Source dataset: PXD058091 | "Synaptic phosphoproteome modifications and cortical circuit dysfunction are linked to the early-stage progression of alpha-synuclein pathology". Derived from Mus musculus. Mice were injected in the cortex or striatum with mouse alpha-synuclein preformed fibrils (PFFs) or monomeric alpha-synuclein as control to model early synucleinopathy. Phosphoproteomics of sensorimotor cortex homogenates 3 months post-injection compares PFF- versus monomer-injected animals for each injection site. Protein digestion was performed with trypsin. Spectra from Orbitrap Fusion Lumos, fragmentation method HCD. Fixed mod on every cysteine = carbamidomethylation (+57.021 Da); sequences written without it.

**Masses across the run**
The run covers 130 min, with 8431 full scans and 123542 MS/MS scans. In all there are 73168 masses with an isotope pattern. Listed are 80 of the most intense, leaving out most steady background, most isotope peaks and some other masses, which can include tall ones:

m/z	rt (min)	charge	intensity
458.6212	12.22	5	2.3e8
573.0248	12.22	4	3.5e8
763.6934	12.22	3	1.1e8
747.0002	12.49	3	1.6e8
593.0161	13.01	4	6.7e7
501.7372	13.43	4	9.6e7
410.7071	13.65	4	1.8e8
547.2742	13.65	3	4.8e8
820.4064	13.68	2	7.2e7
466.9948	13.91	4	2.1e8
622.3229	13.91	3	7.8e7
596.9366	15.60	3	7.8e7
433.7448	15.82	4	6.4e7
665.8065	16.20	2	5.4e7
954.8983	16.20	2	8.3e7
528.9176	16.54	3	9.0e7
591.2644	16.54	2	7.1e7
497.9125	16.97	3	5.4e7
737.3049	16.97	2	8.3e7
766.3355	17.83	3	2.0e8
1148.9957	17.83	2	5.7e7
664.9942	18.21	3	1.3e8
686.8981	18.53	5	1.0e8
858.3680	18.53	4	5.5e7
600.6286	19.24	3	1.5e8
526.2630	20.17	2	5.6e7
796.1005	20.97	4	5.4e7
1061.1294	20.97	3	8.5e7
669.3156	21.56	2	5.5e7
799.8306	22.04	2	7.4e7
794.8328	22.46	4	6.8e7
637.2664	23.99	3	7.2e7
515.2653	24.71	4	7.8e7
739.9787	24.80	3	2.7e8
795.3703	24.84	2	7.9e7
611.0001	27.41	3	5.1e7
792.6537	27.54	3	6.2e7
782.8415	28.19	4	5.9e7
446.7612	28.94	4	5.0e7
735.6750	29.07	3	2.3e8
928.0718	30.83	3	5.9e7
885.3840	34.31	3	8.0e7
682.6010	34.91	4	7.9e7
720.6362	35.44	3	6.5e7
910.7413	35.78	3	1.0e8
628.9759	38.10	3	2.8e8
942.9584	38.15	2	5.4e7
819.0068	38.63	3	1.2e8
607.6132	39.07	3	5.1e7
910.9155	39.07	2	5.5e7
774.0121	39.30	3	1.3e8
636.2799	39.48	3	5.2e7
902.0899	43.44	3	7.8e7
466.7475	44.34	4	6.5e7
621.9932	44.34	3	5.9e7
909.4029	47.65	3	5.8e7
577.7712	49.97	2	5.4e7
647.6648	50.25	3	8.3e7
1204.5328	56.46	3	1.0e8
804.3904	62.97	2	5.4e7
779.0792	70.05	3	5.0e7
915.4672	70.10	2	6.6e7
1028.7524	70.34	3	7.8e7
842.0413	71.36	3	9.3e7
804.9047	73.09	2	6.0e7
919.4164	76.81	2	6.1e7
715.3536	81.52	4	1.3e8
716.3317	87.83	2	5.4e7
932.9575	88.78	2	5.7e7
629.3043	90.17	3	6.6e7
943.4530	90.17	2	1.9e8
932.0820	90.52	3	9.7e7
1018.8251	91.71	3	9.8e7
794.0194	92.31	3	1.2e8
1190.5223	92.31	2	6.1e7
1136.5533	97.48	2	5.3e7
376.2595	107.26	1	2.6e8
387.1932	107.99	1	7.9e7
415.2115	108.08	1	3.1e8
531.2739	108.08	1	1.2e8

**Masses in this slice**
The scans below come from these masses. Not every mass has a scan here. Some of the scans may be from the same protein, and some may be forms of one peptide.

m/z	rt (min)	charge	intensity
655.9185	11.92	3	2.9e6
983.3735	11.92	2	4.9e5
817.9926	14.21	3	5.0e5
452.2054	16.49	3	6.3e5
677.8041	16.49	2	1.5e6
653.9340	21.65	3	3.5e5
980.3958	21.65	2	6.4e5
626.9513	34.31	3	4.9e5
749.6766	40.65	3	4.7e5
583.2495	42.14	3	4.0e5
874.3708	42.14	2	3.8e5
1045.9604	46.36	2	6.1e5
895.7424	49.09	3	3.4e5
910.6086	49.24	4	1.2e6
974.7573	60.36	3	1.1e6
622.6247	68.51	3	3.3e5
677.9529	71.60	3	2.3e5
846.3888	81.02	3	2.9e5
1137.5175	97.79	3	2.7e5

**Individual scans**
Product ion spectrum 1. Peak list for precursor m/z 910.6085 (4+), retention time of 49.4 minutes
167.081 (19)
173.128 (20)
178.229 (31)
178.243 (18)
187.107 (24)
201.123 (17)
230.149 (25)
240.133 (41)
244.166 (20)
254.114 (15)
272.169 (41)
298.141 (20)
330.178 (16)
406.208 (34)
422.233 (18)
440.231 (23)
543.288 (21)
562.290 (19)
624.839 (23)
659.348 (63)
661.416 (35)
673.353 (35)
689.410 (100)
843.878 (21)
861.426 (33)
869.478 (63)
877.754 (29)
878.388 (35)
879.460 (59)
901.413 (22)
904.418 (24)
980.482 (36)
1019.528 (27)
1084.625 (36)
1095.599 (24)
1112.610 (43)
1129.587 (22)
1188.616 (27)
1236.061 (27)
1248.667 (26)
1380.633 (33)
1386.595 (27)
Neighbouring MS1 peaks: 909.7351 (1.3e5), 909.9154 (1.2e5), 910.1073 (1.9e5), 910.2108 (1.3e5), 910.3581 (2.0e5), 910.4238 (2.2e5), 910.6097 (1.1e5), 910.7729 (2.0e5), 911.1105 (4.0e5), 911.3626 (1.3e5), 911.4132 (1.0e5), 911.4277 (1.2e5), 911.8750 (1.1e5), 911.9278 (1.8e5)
Identified fragments: 562.29 (y6); 659.35 (y7); 330.18 (y7++); 869.48 (y9)
Proposed peptide: S(ph)QS(ph)ELDDQHDYDSVASDEDTDQEPLPSAGATR selected as M+1 (10%); alternatively S(ph)QSELDDQHDYDS(ph)VASDEDTDQEPLPSAGATR selected as M+1 (10%); alternatively S(ph)QSELDDQHDYDSVAS(ph)DEDTDQEPLPSAGATR selected as M+1 (10%); alternatively S(ph)QSELDDQHDY(ph)DSVASDEDTDQEPLPSAGATR selected as M+1 (5%)
Source protein: ARF GTPase-activating protein GIT1 (Git1, Q68FF6), if the peptide is right

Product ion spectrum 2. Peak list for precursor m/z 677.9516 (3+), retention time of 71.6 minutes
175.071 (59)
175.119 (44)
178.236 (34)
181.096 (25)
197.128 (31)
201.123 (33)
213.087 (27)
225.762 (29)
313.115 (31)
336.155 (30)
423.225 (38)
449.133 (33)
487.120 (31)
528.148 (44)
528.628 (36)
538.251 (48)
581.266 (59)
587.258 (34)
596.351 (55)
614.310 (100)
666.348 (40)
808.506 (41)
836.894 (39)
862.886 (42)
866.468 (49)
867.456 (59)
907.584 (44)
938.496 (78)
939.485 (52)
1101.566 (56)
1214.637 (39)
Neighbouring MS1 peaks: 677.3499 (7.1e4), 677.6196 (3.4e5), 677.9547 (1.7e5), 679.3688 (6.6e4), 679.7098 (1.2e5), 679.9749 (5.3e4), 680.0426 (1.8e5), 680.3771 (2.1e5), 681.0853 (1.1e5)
Identified fragments: 423.23 (y3); 538.25 (y4); 666.35 (y5); 866.47 (y7); 175.07 (b2)
Proposed peptide: SSSS(ph)CNDLYATVKDFEK selected as M+1 (40%); alternatively SSS(ph)SCNDLYATVKDFEK selected as M+1 (30%); alternatively SSSSCNDLY(ph)ATVKDFEK selected as M+1 (10%); alternatively S(ph)SSSCNDLYATVKDFEK selected as M+1 (5%)
Source protein: Phosphoprotein associated with glycosphingolipid-enriched microdomains 1 (Pag1, Q3U1F9)

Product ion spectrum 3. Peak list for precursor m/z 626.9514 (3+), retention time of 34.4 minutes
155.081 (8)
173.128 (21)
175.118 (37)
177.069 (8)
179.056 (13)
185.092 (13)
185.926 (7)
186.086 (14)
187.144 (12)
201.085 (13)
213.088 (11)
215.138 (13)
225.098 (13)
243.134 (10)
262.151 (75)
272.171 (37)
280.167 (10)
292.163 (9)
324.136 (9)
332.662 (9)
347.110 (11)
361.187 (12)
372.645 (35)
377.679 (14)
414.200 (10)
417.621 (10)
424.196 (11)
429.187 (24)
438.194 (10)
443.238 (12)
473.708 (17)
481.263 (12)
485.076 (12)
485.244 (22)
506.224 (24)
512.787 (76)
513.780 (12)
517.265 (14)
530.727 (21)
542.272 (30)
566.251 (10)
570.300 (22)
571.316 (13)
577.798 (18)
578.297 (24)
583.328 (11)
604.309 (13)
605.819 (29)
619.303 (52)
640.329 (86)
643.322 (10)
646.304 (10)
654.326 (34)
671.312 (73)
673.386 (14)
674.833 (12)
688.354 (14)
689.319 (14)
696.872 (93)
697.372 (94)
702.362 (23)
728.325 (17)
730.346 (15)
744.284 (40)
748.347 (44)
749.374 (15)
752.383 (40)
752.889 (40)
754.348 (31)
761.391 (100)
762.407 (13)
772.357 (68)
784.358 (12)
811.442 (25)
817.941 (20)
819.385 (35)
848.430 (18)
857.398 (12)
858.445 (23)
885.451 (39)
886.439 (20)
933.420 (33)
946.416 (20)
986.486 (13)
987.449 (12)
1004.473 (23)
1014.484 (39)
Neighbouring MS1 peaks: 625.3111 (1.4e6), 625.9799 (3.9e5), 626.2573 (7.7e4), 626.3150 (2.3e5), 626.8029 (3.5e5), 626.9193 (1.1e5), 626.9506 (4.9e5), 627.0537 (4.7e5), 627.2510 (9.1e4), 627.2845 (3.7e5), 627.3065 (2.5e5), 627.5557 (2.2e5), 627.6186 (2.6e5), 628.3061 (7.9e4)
Identified fragments: 175.12 (y1); 262.15 (y2); 506.22 (y4); 619.30 (y5); 748.35 (y6); 819.39 (y7); 933.42 (y8); 1004.47 (y9); 438.19 (b7++); 946.42 (b8); 473.71 (b8++); 530.73 (b9++); 566.25 (b10++); 730.35 (y6-H2O); 987.45 (y9-NH3); 643.32 (y12-H2O++); 744.28 (b6-H2O); 332.66 (b6-H3PO4++); 372.65 (b6-H2O++); 429.19 (b7-H2O++); 848.43 (b8-H3PO4); 517.27 (b10-H3PO4++)
Proposed peptide: RHS(ph)DVSLANAELEDSR (70%); alternatively RHSDVS(ph)LANAELEDSR (30%)
Source protein: Regulating synaptic membrane exocytosis protein 2 (Rims2, Q9EQZ7)

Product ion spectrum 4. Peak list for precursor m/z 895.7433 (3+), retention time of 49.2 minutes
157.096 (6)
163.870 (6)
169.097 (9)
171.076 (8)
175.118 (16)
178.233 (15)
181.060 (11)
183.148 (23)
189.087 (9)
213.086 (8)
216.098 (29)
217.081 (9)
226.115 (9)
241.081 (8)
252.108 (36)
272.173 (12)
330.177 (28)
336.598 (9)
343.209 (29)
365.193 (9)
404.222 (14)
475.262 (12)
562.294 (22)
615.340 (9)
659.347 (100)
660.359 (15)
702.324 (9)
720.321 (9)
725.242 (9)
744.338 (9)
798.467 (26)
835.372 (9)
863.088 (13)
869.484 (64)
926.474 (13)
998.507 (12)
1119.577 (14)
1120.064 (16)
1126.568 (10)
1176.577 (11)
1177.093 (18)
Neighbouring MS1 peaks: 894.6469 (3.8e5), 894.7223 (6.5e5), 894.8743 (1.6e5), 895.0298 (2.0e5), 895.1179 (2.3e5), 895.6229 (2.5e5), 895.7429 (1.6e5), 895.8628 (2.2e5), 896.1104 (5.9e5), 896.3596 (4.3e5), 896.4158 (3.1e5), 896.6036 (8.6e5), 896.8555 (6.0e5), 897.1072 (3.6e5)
Identified fragments: 175.12 (y1); 272.17 (y2); 343.21 (y3); 252.11 (b2); 365.19 (b3); 998.51 (b8); 926.47 (y10-H3PO4); 863.09 (p-H3PO4+++)
Proposed peptide: HNIEIEYVPRKS(ph)DAGIS(ph)SADAPR (35%); alternatively HNIEIEYVPRKS(ph)DAGISS(ph)ADAPR (30%); alternatively HNIEIEY(ph)VPRKSDAGIS(ph)SADAPR (10%); alternatively HNIEIEY(ph)VPRKSDAGISS(ph)ADAPR (10%)
Source protein: Leucine-rich repeat and immunoglobulin-like domain-containing nogo receptor-interacting protein 1 (Lingo1, Q9D1T0)

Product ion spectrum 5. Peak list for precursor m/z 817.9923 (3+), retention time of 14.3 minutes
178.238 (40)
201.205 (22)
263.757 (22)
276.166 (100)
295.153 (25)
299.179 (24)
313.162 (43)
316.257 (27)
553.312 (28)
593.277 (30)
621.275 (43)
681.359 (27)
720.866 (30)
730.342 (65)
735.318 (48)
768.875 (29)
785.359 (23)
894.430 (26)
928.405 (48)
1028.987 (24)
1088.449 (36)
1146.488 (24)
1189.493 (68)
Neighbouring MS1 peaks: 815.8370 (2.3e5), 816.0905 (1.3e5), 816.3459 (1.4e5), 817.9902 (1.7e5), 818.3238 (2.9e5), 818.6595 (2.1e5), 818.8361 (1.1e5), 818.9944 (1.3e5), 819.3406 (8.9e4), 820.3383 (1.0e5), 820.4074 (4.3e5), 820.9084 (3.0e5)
Identified fragments: 276.17 (y2); 730.34 (y6); 621.28 (b5); 735.32 (b6); 928.41 (y8-H3PO4); 1088.45 (y9-H3PO4); 1189.49 (y10-H3PO4); 313.16 (b3-H3PO4); 593.28 (a5)
Proposed peptide: RSS(ph)PINSQSQTCES(ph)PNQDTR (70%); alternatively RS(ph)SPINSQSQTCES(ph)PNQDTR (20%)
Source protein: Protein unc-80 homolog (Unc80, Q8BLN6)

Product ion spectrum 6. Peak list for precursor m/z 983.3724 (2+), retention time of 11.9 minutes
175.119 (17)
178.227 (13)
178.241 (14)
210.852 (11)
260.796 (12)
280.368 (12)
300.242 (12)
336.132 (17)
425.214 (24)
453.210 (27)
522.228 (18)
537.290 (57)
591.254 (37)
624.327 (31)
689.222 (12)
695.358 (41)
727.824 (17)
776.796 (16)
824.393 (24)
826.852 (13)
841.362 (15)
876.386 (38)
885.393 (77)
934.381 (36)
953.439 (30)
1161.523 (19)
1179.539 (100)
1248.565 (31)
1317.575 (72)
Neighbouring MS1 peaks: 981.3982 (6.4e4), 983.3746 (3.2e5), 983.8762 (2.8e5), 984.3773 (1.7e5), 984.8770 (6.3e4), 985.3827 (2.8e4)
Identified fragments: 175.12 (y1); 537.29 (y4); 624.33 (y5); 695.36 (y6); 824.39 (y7); 953.44 (y8); 1179.54 (y10); 453.21 (b4); 1161.52 (y10-H2O); 1248.57 (y11-H3PO4); 522.23 (b5-H3PO4); 689.22 (b6-H3PO4); 425.21 (a4); 934.38 (p-H3PO4++)
Proposed peptide: VSEHS(ph)S(ph)PEEEASPHQR (95%)
Source protein: Protein phosphatase 1 regulatory subunit 1B (Ppp1r1b, Q60829)

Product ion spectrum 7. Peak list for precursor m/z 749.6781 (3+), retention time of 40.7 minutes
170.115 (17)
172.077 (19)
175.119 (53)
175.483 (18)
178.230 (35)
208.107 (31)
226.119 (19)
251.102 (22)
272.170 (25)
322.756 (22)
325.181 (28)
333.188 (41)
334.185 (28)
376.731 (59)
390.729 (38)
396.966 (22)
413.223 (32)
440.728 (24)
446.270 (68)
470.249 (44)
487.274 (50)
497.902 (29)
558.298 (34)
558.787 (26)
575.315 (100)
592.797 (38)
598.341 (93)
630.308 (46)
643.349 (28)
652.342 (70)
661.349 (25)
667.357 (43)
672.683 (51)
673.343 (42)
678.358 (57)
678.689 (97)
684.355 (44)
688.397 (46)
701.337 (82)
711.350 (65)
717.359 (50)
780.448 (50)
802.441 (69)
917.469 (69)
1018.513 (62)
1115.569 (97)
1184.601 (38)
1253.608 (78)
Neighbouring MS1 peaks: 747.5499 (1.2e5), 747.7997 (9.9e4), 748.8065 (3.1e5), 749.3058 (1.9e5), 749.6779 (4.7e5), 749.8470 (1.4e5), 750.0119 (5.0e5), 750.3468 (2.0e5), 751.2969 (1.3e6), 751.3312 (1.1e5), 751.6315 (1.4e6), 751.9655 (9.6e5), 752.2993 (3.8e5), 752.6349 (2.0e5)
Identified fragments: 175.12 (y1); 333.19 (y3); 446.27 (y4); 575.32 (y5); 688.40 (y6); 802.44 (y7); 917.47 (y8); 1018.51 (y9); 1115.57 (y10); 413.22 (b3); 470.25 (b4); 598.34 (b5); 1184.60 (y11-H3PO4); 592.80 (y11-H3PO4++); 667.36 (b6-H3PO4); 334.19 (b6-H3PO4++); 780.45 (b7-H3PO4); 390.73 (b7-H3PO4++)
Proposed peptide: RQQGKS(ph)LSS(ph)PTDNLELSAR (90%); alternatively RQQGKS(ph)LS(ph)SPTDNLELSAR (5%)
Source protein: ARF GTPase-activating protein GIT1 (Git1, Q68FF6)

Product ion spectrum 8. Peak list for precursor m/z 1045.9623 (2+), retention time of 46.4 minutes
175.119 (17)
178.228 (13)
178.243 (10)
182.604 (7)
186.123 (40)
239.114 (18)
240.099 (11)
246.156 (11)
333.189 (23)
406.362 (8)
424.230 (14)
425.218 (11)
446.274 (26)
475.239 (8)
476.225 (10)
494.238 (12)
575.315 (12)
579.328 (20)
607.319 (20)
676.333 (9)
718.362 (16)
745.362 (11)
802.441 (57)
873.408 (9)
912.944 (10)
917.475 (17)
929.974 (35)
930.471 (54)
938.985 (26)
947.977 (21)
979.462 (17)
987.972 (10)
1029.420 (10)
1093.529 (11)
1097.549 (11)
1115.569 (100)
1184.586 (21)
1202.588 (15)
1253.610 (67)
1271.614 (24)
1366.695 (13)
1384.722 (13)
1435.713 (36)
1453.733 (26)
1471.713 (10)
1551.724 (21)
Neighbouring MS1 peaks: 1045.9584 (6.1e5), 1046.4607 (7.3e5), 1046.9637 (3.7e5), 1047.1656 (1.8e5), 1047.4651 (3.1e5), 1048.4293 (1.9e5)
Compared with scan 7, this peptide measures about 156.10 Da lighter. Shared peaks include scan 7's y1, y3, y4, y5, y7, y8 and y10.
Identified fragments: 175.12 (y1); 246.16 (y2); 333.19 (y3); 446.27 (y4); 575.32 (y5); 802.44 (y7); 917.48 (y8); 1115.57 (y10); 1184.59 (y11-H3PO4); 1271.61 (y12-H3PO4); 239.11 (b2-H2O); 240.10 (b2-NH3); 424.23 (b4-H2O); 425.22 (b4-NH3); 186.12 (int(GK))
Proposed peptide: QQGKS(ph)LSS(ph)PTDNLELSAR (70%); alternatively QQGKS(ph)LS(ph)SPTDNLELSAR (25%)
Source protein: ARF GTPase-activating protein GIT1 (Git1, Q68FF6)

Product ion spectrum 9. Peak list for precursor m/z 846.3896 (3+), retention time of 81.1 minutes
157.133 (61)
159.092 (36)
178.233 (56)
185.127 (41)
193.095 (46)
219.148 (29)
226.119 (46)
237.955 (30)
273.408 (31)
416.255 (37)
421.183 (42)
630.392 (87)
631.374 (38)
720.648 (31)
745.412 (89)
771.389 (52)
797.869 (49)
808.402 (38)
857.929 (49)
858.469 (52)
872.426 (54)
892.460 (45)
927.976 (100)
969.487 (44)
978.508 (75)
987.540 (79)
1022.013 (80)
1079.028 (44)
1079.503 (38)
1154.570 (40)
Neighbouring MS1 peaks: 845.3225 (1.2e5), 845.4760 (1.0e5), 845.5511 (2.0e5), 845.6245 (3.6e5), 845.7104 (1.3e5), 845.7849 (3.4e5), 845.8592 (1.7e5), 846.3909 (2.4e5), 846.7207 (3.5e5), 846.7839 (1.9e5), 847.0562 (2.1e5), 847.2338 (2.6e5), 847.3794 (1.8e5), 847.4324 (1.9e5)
Identified fragments: 416.26 (y4); 630.39 (y6); 745.41 (y7); 987.54 (y9); 185.13 (b2); 808.40 (y15-H3PO4++); 857.93 (y16-H3PO4++); 969.49 (b10-H3PO4); 157.13 (a2)
Proposed peptide: LANS(ph)TASVSRGS(ph)MQELDTLAGLR (25%); alternatively LANST(ph)ASVSRGS(ph)MQELDTLAGLR (15%); alternatively LANSTAS(ph)VSRGS(ph)MQELDTLAGLR (15%); alternatively LANS(ph)TASVS(ph)RGSMQELDTLAGLR (15%)
Source protein: A-type voltage-gated potassium channel KCND1 (Kcnd1, Q03719), if the peptide is right

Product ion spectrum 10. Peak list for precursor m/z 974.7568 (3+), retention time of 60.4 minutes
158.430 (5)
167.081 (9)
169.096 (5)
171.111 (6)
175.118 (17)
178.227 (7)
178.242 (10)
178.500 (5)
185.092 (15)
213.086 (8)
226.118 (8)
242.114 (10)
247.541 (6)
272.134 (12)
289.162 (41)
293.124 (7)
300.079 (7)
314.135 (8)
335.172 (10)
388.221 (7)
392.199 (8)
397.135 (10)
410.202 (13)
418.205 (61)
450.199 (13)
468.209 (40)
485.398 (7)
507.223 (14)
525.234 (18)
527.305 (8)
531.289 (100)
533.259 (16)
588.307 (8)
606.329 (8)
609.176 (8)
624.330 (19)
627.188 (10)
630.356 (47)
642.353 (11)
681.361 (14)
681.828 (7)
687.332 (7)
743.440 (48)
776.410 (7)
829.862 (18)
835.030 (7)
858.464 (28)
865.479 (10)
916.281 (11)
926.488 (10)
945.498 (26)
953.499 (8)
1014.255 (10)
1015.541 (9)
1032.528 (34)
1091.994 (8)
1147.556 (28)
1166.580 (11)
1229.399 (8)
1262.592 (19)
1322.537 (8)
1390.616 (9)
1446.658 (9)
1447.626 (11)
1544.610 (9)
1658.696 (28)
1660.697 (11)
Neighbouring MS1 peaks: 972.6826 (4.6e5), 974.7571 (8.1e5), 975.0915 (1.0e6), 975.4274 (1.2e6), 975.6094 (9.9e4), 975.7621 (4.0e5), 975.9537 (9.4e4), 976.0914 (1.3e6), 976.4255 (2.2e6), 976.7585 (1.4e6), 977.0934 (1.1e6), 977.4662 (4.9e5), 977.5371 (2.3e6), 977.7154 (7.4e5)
Identified fragments: 175.12 (y1); 289.16 (y2); 418.21 (y3); 531.29 (y4); 630.36 (y5); 743.44 (y6); 858.46 (y7); 945.50 (y8); 1032.53 (y9); 1147.56 (y10); 1262.59 (y11); 1544.61 (y13); 642.35 (b7); 1166.58 (b13); 272.13 (y2-NH3); 1658.70 (y15-H3PO4); 829.86 (y15-H3PO4++); 624.33 (b7-H2O); 681.36 (b8-H2O); 167.08 (int(PS-H2O)); 185.09 (int(PS)); 213.09 (int(DP)); 242.11 (int(GPS)); 314.14 (int(PTD)); 468.21 (int(PGPTD))
Proposed peptide: LTGPSSVGPGPTDPDS(ph)DDDSSDLVIENR (98%)
Source protein: Partitioning defective 6 homolog alpha (Pard6a, Q9Z101)

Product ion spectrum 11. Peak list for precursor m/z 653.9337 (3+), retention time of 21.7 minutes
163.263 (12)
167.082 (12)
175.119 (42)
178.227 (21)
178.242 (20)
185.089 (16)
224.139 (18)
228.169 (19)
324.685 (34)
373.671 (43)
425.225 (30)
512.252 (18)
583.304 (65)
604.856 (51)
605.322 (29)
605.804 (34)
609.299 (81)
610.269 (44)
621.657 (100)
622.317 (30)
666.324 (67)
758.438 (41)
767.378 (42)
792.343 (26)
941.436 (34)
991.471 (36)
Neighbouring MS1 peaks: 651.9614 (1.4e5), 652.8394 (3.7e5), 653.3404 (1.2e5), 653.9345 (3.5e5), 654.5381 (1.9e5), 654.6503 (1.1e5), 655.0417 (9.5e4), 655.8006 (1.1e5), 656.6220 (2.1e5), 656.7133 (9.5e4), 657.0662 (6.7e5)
Identified fragments: 175.12 (y1); 512.25 (y4); 609.30 (y5); 666.32 (y6); 767.38 (y7); 941.44 (y9); 425.23 (b4-H2O); 792.34 (b7-H3PO4)
Proposed peptide: RASQS(ph)S(ph)LESSTGPSYSR (40%); alternatively RAS(ph)QSS(ph)LESSTGPSYSR (25%); alternatively RAS(ph)QS(ph)SLESSTGPSYSR (25%)
Source protein: Regulating synaptic membrane exocytosis protein 2 (Rims2, Q9EQZ7)

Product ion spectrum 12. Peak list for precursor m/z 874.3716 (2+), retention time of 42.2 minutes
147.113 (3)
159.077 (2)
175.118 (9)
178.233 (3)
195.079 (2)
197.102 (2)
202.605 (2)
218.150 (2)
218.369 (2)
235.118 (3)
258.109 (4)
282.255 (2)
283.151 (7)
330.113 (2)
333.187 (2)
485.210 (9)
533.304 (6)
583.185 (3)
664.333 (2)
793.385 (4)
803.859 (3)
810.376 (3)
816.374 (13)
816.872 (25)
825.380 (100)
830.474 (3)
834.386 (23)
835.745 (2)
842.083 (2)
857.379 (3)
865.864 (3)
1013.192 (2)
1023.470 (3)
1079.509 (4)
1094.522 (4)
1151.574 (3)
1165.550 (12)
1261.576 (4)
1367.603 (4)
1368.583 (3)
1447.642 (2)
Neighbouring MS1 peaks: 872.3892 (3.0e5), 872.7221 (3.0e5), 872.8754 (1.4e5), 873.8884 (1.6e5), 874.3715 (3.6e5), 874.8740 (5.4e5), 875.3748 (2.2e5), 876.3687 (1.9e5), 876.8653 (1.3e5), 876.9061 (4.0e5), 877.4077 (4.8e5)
Identified fragments: 175.12 (y1); 333.19 (y3); 533.30 (y5); 793.39 (y7); 1023.47 (y9); 1094.52 (y10); 1165.55 (y11); 1367.60 (y13); 583.19 (b5); 197.10 (b2-NH3); 283.15 (b3-H3PO4); 485.21 (b5-H3PO4); 857.38 (b9-H3PO4); 825.38 (p-H3PO4++); 159.08 (int(SA)); 258.11 (int(DAA))
Proposed peptide: RGS(ph)SDAATEMESLSAR (98%)
Source protein: Protein unc-80 homolog (Unc80, Q8BLN6)

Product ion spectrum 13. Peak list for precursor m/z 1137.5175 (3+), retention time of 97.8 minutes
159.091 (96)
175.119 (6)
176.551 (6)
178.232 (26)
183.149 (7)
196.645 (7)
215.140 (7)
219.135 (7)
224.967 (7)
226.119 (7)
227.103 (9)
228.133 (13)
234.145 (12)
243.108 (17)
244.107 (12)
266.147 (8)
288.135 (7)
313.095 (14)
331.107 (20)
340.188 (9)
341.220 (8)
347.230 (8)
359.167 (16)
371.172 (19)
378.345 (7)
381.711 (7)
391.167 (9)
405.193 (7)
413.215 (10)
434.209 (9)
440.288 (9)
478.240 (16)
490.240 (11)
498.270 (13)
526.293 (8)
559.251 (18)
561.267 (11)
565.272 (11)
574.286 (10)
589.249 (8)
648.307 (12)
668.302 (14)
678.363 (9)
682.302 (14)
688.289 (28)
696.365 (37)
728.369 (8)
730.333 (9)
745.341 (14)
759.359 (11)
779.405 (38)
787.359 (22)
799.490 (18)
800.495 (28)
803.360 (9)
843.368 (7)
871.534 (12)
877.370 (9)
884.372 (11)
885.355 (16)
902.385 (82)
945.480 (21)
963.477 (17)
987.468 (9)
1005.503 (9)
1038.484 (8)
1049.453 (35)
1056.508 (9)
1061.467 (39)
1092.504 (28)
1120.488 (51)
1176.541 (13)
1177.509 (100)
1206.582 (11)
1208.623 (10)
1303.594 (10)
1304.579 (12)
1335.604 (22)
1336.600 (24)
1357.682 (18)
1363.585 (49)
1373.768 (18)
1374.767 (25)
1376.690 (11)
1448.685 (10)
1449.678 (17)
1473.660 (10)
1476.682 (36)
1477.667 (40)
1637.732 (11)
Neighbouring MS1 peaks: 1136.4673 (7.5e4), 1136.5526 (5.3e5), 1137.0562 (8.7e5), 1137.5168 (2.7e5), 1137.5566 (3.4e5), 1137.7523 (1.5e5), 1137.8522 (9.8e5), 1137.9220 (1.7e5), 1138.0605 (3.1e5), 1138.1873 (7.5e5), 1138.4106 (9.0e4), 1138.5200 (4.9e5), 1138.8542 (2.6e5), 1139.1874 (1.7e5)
Identified fragments: 219.14 (y2); 498.27 (y5); 696.37 (y7); 877.37 (y8); 1061.47 (y10); 1473.66 (y14); 359.17 (b3); 559.25 (b5); 688.29 (b6); 787.36 (b7); 902.39 (b8); 1049.45 (b9); 1120.49 (b10); 1177.51 (b11); 589.25 (b11++); 1363.59 (b12); 682.30 (b12++); 1476.68 (b13); 678.36 (y7-H2O); 779.41 (y8-H3PO4); 963.48 (y10-H3PO4); 1303.59 (y24-H2O++); 884.37 (b8-H2O); 885.36 (b8-NH3); 730.33 (b13-NH3++); 759.36 (a7); 1335.60 (a12); 1448.69 (a13); 215.14 (int(TI)); 226.12 (int(QP)); 228.13 (int(LN)); 243.11 (int(NQ)); 244.11 (int(GW)); 413.22 (int(GLNQ)); 478.24 (int(PTHAA)); 565.27 (int(PTHAAS)); 159.09 (immonium W); 1336.60 (a12 M+1); 1449.68 (a13 M+1)
Proposed peptide: RSDAEEVDFAGWLCSTIGLNQPST(ph)PTHAASI (98%)
Source protein: Dual specificity mitogen-activated protein kinase kinase 1 (Map2k1, P31938)

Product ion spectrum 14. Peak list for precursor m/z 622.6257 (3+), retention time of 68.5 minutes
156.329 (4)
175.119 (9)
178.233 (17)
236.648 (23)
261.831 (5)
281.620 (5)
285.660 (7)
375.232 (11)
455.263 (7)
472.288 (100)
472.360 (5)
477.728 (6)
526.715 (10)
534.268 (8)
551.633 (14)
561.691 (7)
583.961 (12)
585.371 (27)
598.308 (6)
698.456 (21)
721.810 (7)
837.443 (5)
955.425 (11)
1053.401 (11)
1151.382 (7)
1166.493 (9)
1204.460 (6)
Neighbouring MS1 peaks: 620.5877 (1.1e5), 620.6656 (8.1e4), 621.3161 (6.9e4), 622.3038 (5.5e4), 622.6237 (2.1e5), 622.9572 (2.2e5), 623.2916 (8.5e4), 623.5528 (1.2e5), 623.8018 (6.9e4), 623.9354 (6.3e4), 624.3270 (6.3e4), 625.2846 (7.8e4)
Identified fragments: 175.12 (y1); 375.23 (y3); 472.29 (y4); 236.65 (y4++); 585.37 (y5); 698.46 (y6); 455.26 (y4-NH3); 1151.38 (b10-NH3)
Proposed peptide: QPAS(ph)LHGS(ph)TELLPLSR (60%); alternatively QPAS(ph)LHGST(ph)ELLPLSR (20%); alternatively QPASLHGS(ph)T(ph)ELLPLSR (10%)
Source protein: Rab GTPase-binding effector protein 2 (Rabep2, Q91WG2)

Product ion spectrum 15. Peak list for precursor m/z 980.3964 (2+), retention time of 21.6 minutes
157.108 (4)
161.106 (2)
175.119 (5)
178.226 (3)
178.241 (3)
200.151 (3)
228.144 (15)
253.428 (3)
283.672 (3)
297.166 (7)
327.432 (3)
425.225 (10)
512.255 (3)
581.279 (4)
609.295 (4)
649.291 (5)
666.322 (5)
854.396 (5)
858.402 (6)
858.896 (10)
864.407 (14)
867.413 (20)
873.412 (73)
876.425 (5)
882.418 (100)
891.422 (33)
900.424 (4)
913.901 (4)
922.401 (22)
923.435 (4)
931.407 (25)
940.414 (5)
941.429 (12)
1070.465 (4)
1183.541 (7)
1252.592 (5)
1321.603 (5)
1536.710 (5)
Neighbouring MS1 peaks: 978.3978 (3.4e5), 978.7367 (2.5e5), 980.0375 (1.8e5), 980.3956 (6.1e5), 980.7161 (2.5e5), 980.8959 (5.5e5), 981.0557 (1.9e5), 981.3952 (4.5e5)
Identified fragments: 175.12 (y1); 512.26 (y4); 609.30 (y5); 666.32 (y6); 854.40 (y8); 941.43 (y9); 1070.47 (y10); 1183.54 (y11); 228.14 (b2); 157.11 (y1-H2O); 649.29 (y6-NH3); 923.44 (y9-H2O); 1252.59 (y12-H3PO4); 297.17 (b3-H3PO4); 425.23 (b4-H3PO4); 200.15 (a2); 931.41 (p-H3PO4++)
Proposed peptide: RAS(ph)QSS(ph)LESSTGPSYSR (85%); alternatively RASQS(ph)S(ph)LESSTGPSYSR (5%)
Source protein: Regulating synaptic membrane exocytosis protein 2 (Rims2, Q9EQZ7)

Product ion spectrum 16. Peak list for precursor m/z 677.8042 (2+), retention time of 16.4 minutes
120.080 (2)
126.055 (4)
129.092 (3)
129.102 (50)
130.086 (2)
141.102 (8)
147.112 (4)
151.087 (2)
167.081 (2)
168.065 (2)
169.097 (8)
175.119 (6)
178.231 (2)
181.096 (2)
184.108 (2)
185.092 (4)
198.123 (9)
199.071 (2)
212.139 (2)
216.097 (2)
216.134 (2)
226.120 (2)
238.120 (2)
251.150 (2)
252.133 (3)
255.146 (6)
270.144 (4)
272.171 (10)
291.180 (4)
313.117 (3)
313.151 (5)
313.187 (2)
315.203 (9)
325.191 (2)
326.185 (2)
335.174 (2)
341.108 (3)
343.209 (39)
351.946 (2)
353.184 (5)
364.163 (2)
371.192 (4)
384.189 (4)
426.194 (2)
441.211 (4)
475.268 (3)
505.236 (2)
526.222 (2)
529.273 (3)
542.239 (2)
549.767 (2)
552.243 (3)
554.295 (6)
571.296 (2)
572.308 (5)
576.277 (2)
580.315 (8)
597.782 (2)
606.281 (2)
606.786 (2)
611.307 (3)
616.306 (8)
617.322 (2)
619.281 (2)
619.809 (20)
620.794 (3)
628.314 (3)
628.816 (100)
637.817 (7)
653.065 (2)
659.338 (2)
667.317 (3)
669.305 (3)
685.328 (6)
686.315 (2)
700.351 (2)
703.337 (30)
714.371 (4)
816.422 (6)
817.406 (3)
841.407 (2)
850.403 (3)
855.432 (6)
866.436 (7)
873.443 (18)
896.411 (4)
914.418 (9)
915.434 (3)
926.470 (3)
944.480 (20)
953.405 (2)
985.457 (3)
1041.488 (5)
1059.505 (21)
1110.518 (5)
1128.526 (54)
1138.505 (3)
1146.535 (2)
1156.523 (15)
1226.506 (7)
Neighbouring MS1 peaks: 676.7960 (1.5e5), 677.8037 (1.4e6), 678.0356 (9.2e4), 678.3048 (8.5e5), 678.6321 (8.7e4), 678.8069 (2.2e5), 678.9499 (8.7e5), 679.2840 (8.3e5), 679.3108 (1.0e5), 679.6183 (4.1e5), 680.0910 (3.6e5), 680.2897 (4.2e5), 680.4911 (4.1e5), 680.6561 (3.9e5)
Identified fragments: 175.12 (y1); 272.17 (y2); 343.21 (y3); 529.27 (y5); 616.31 (y6); 703.34 (y7); 816.42 (y8); 873.44 (y9); 944.48 (y10); 1059.51 (y11); 1226.51 (y12); 255.15 (y2-NH3); 326.19 (y3-NH3); 685.33 (y7-H2O); 686.32 (y7-NH3); 855.43 (y9-H2O); 926.47 (y10-H2O); 1041.49 (y11-H2O); 1128.53 (y12-H3PO4); 198.12 (b2-H3PO4); 313.15 (b3-H3PO4); 384.19 (b4-H3PO4); 441.21 (b5-H3PO4); 554.30 (b6-H3PO4); 914.42 (b10-H3PO4); 985.46 (b11-H3PO4); 628.82 (p-H3PO4++); 141.10 (int(AP-CO)); 169.10 (int(AP))
Proposed peptide: KS(ph)DAGISSADAPR (99%)
Source protein: Leucine-rich repeat and immunoglobulin-like domain-containing nogo receptor-interacting protein 1 (Lingo1, Q9D1T0)

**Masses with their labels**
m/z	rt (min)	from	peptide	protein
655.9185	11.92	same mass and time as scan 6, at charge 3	VSEHS(ph)S(ph)PEEEASPHQR	Ppp1r1b
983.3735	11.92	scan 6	VSEHS(ph)S(ph)PEEEASPHQR	Ppp1r1b
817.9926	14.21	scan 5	RSS(ph)PINSQSQTCES(ph)PNQDTR (site uncertain)	Unc80
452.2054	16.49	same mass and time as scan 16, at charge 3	KS(ph)DAGISSADAPR	Lingo1
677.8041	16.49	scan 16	KS(ph)DAGISSADAPR	Lingo1
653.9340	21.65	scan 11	RASQS(ph)S(ph)LESSTGPSYSR (site uncertain)	Rims2
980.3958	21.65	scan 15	RAS(ph)QSS(ph)LESSTGPSYSR (site uncertain)	Rims2
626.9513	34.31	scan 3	RHS(ph)DVSLANAELEDSR (site uncertain)	Rims2
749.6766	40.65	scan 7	RQQGKS(ph)LSS(ph)PTDNLELSAR (site uncertain)	Git1
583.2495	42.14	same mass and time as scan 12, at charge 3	RGS(ph)SDAATEMESLSAR	Unc80
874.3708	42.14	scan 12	RGS(ph)SDAATEMESLSAR	Unc80
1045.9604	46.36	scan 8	QQGKS(ph)LSS(ph)PTDNLELSAR (site uncertain)	Git1
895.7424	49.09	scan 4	HNIEIEYVPRKS(ph)DAGIS(ph)SADAPR (site uncertain)	Lingo1
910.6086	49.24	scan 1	S(ph)QS(ph)ELDDQHDYDSVASDEDTDQEPLPSAGATR selected as M+1 (only a guess)	Git1, if the peptide is right
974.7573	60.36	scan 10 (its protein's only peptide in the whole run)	LTGPSSVGPGPTDPDS(ph)DDDSSDLVIENR	Pard6a (rests on one peptide)
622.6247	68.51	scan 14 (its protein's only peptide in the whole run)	QPAS(ph)LHGS(ph)TELLPLSR (site uncertain)	Rabep2 (rests on one peptide)
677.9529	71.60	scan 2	SSSS(ph)CNDLYATVKDFEK selected as M+1 (site uncertain)	Pag1
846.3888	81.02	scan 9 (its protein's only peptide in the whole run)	LANS(ph)TASVSRGS(ph)MQELDTLAGLR (only a guess)	Kcnd1, if the peptide is right (rests on one peptide)
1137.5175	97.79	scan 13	RSDAEEVDFAGWLCSTIGLNQPST(ph)PTHAASI	Map2k1

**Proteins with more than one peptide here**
- Scans 3, 11 and 15: 2 peptides of Regulating synaptic membrane exocytosis protein 2 (Rims2, Q9EQZ7). These scans cover residues 407-422 and 1513-1529 of its 1530 residues.
- Scans 4 and 16: 2 peptides of Leucine-rich repeat and immunoglobulin-like domain-containing nogo receptor-interacting protein 1 (Lingo1, Q9D1T0). These scans cover residues 585-607 of its 614 residues.
- Scans 5 and 12: 2 peptides of Protein unc-80 homolog (Unc80, Q8BLN6). These scans cover residues 244-263 and 524-539 of its 3326 residues.
- Scans 7 and 8: 2 peptides of ARF GTPase-activating protein GIT1 (Git1, Q68FF6). These scans cover residues 363-381 of its 770 residues. Scan 1 may belong here too.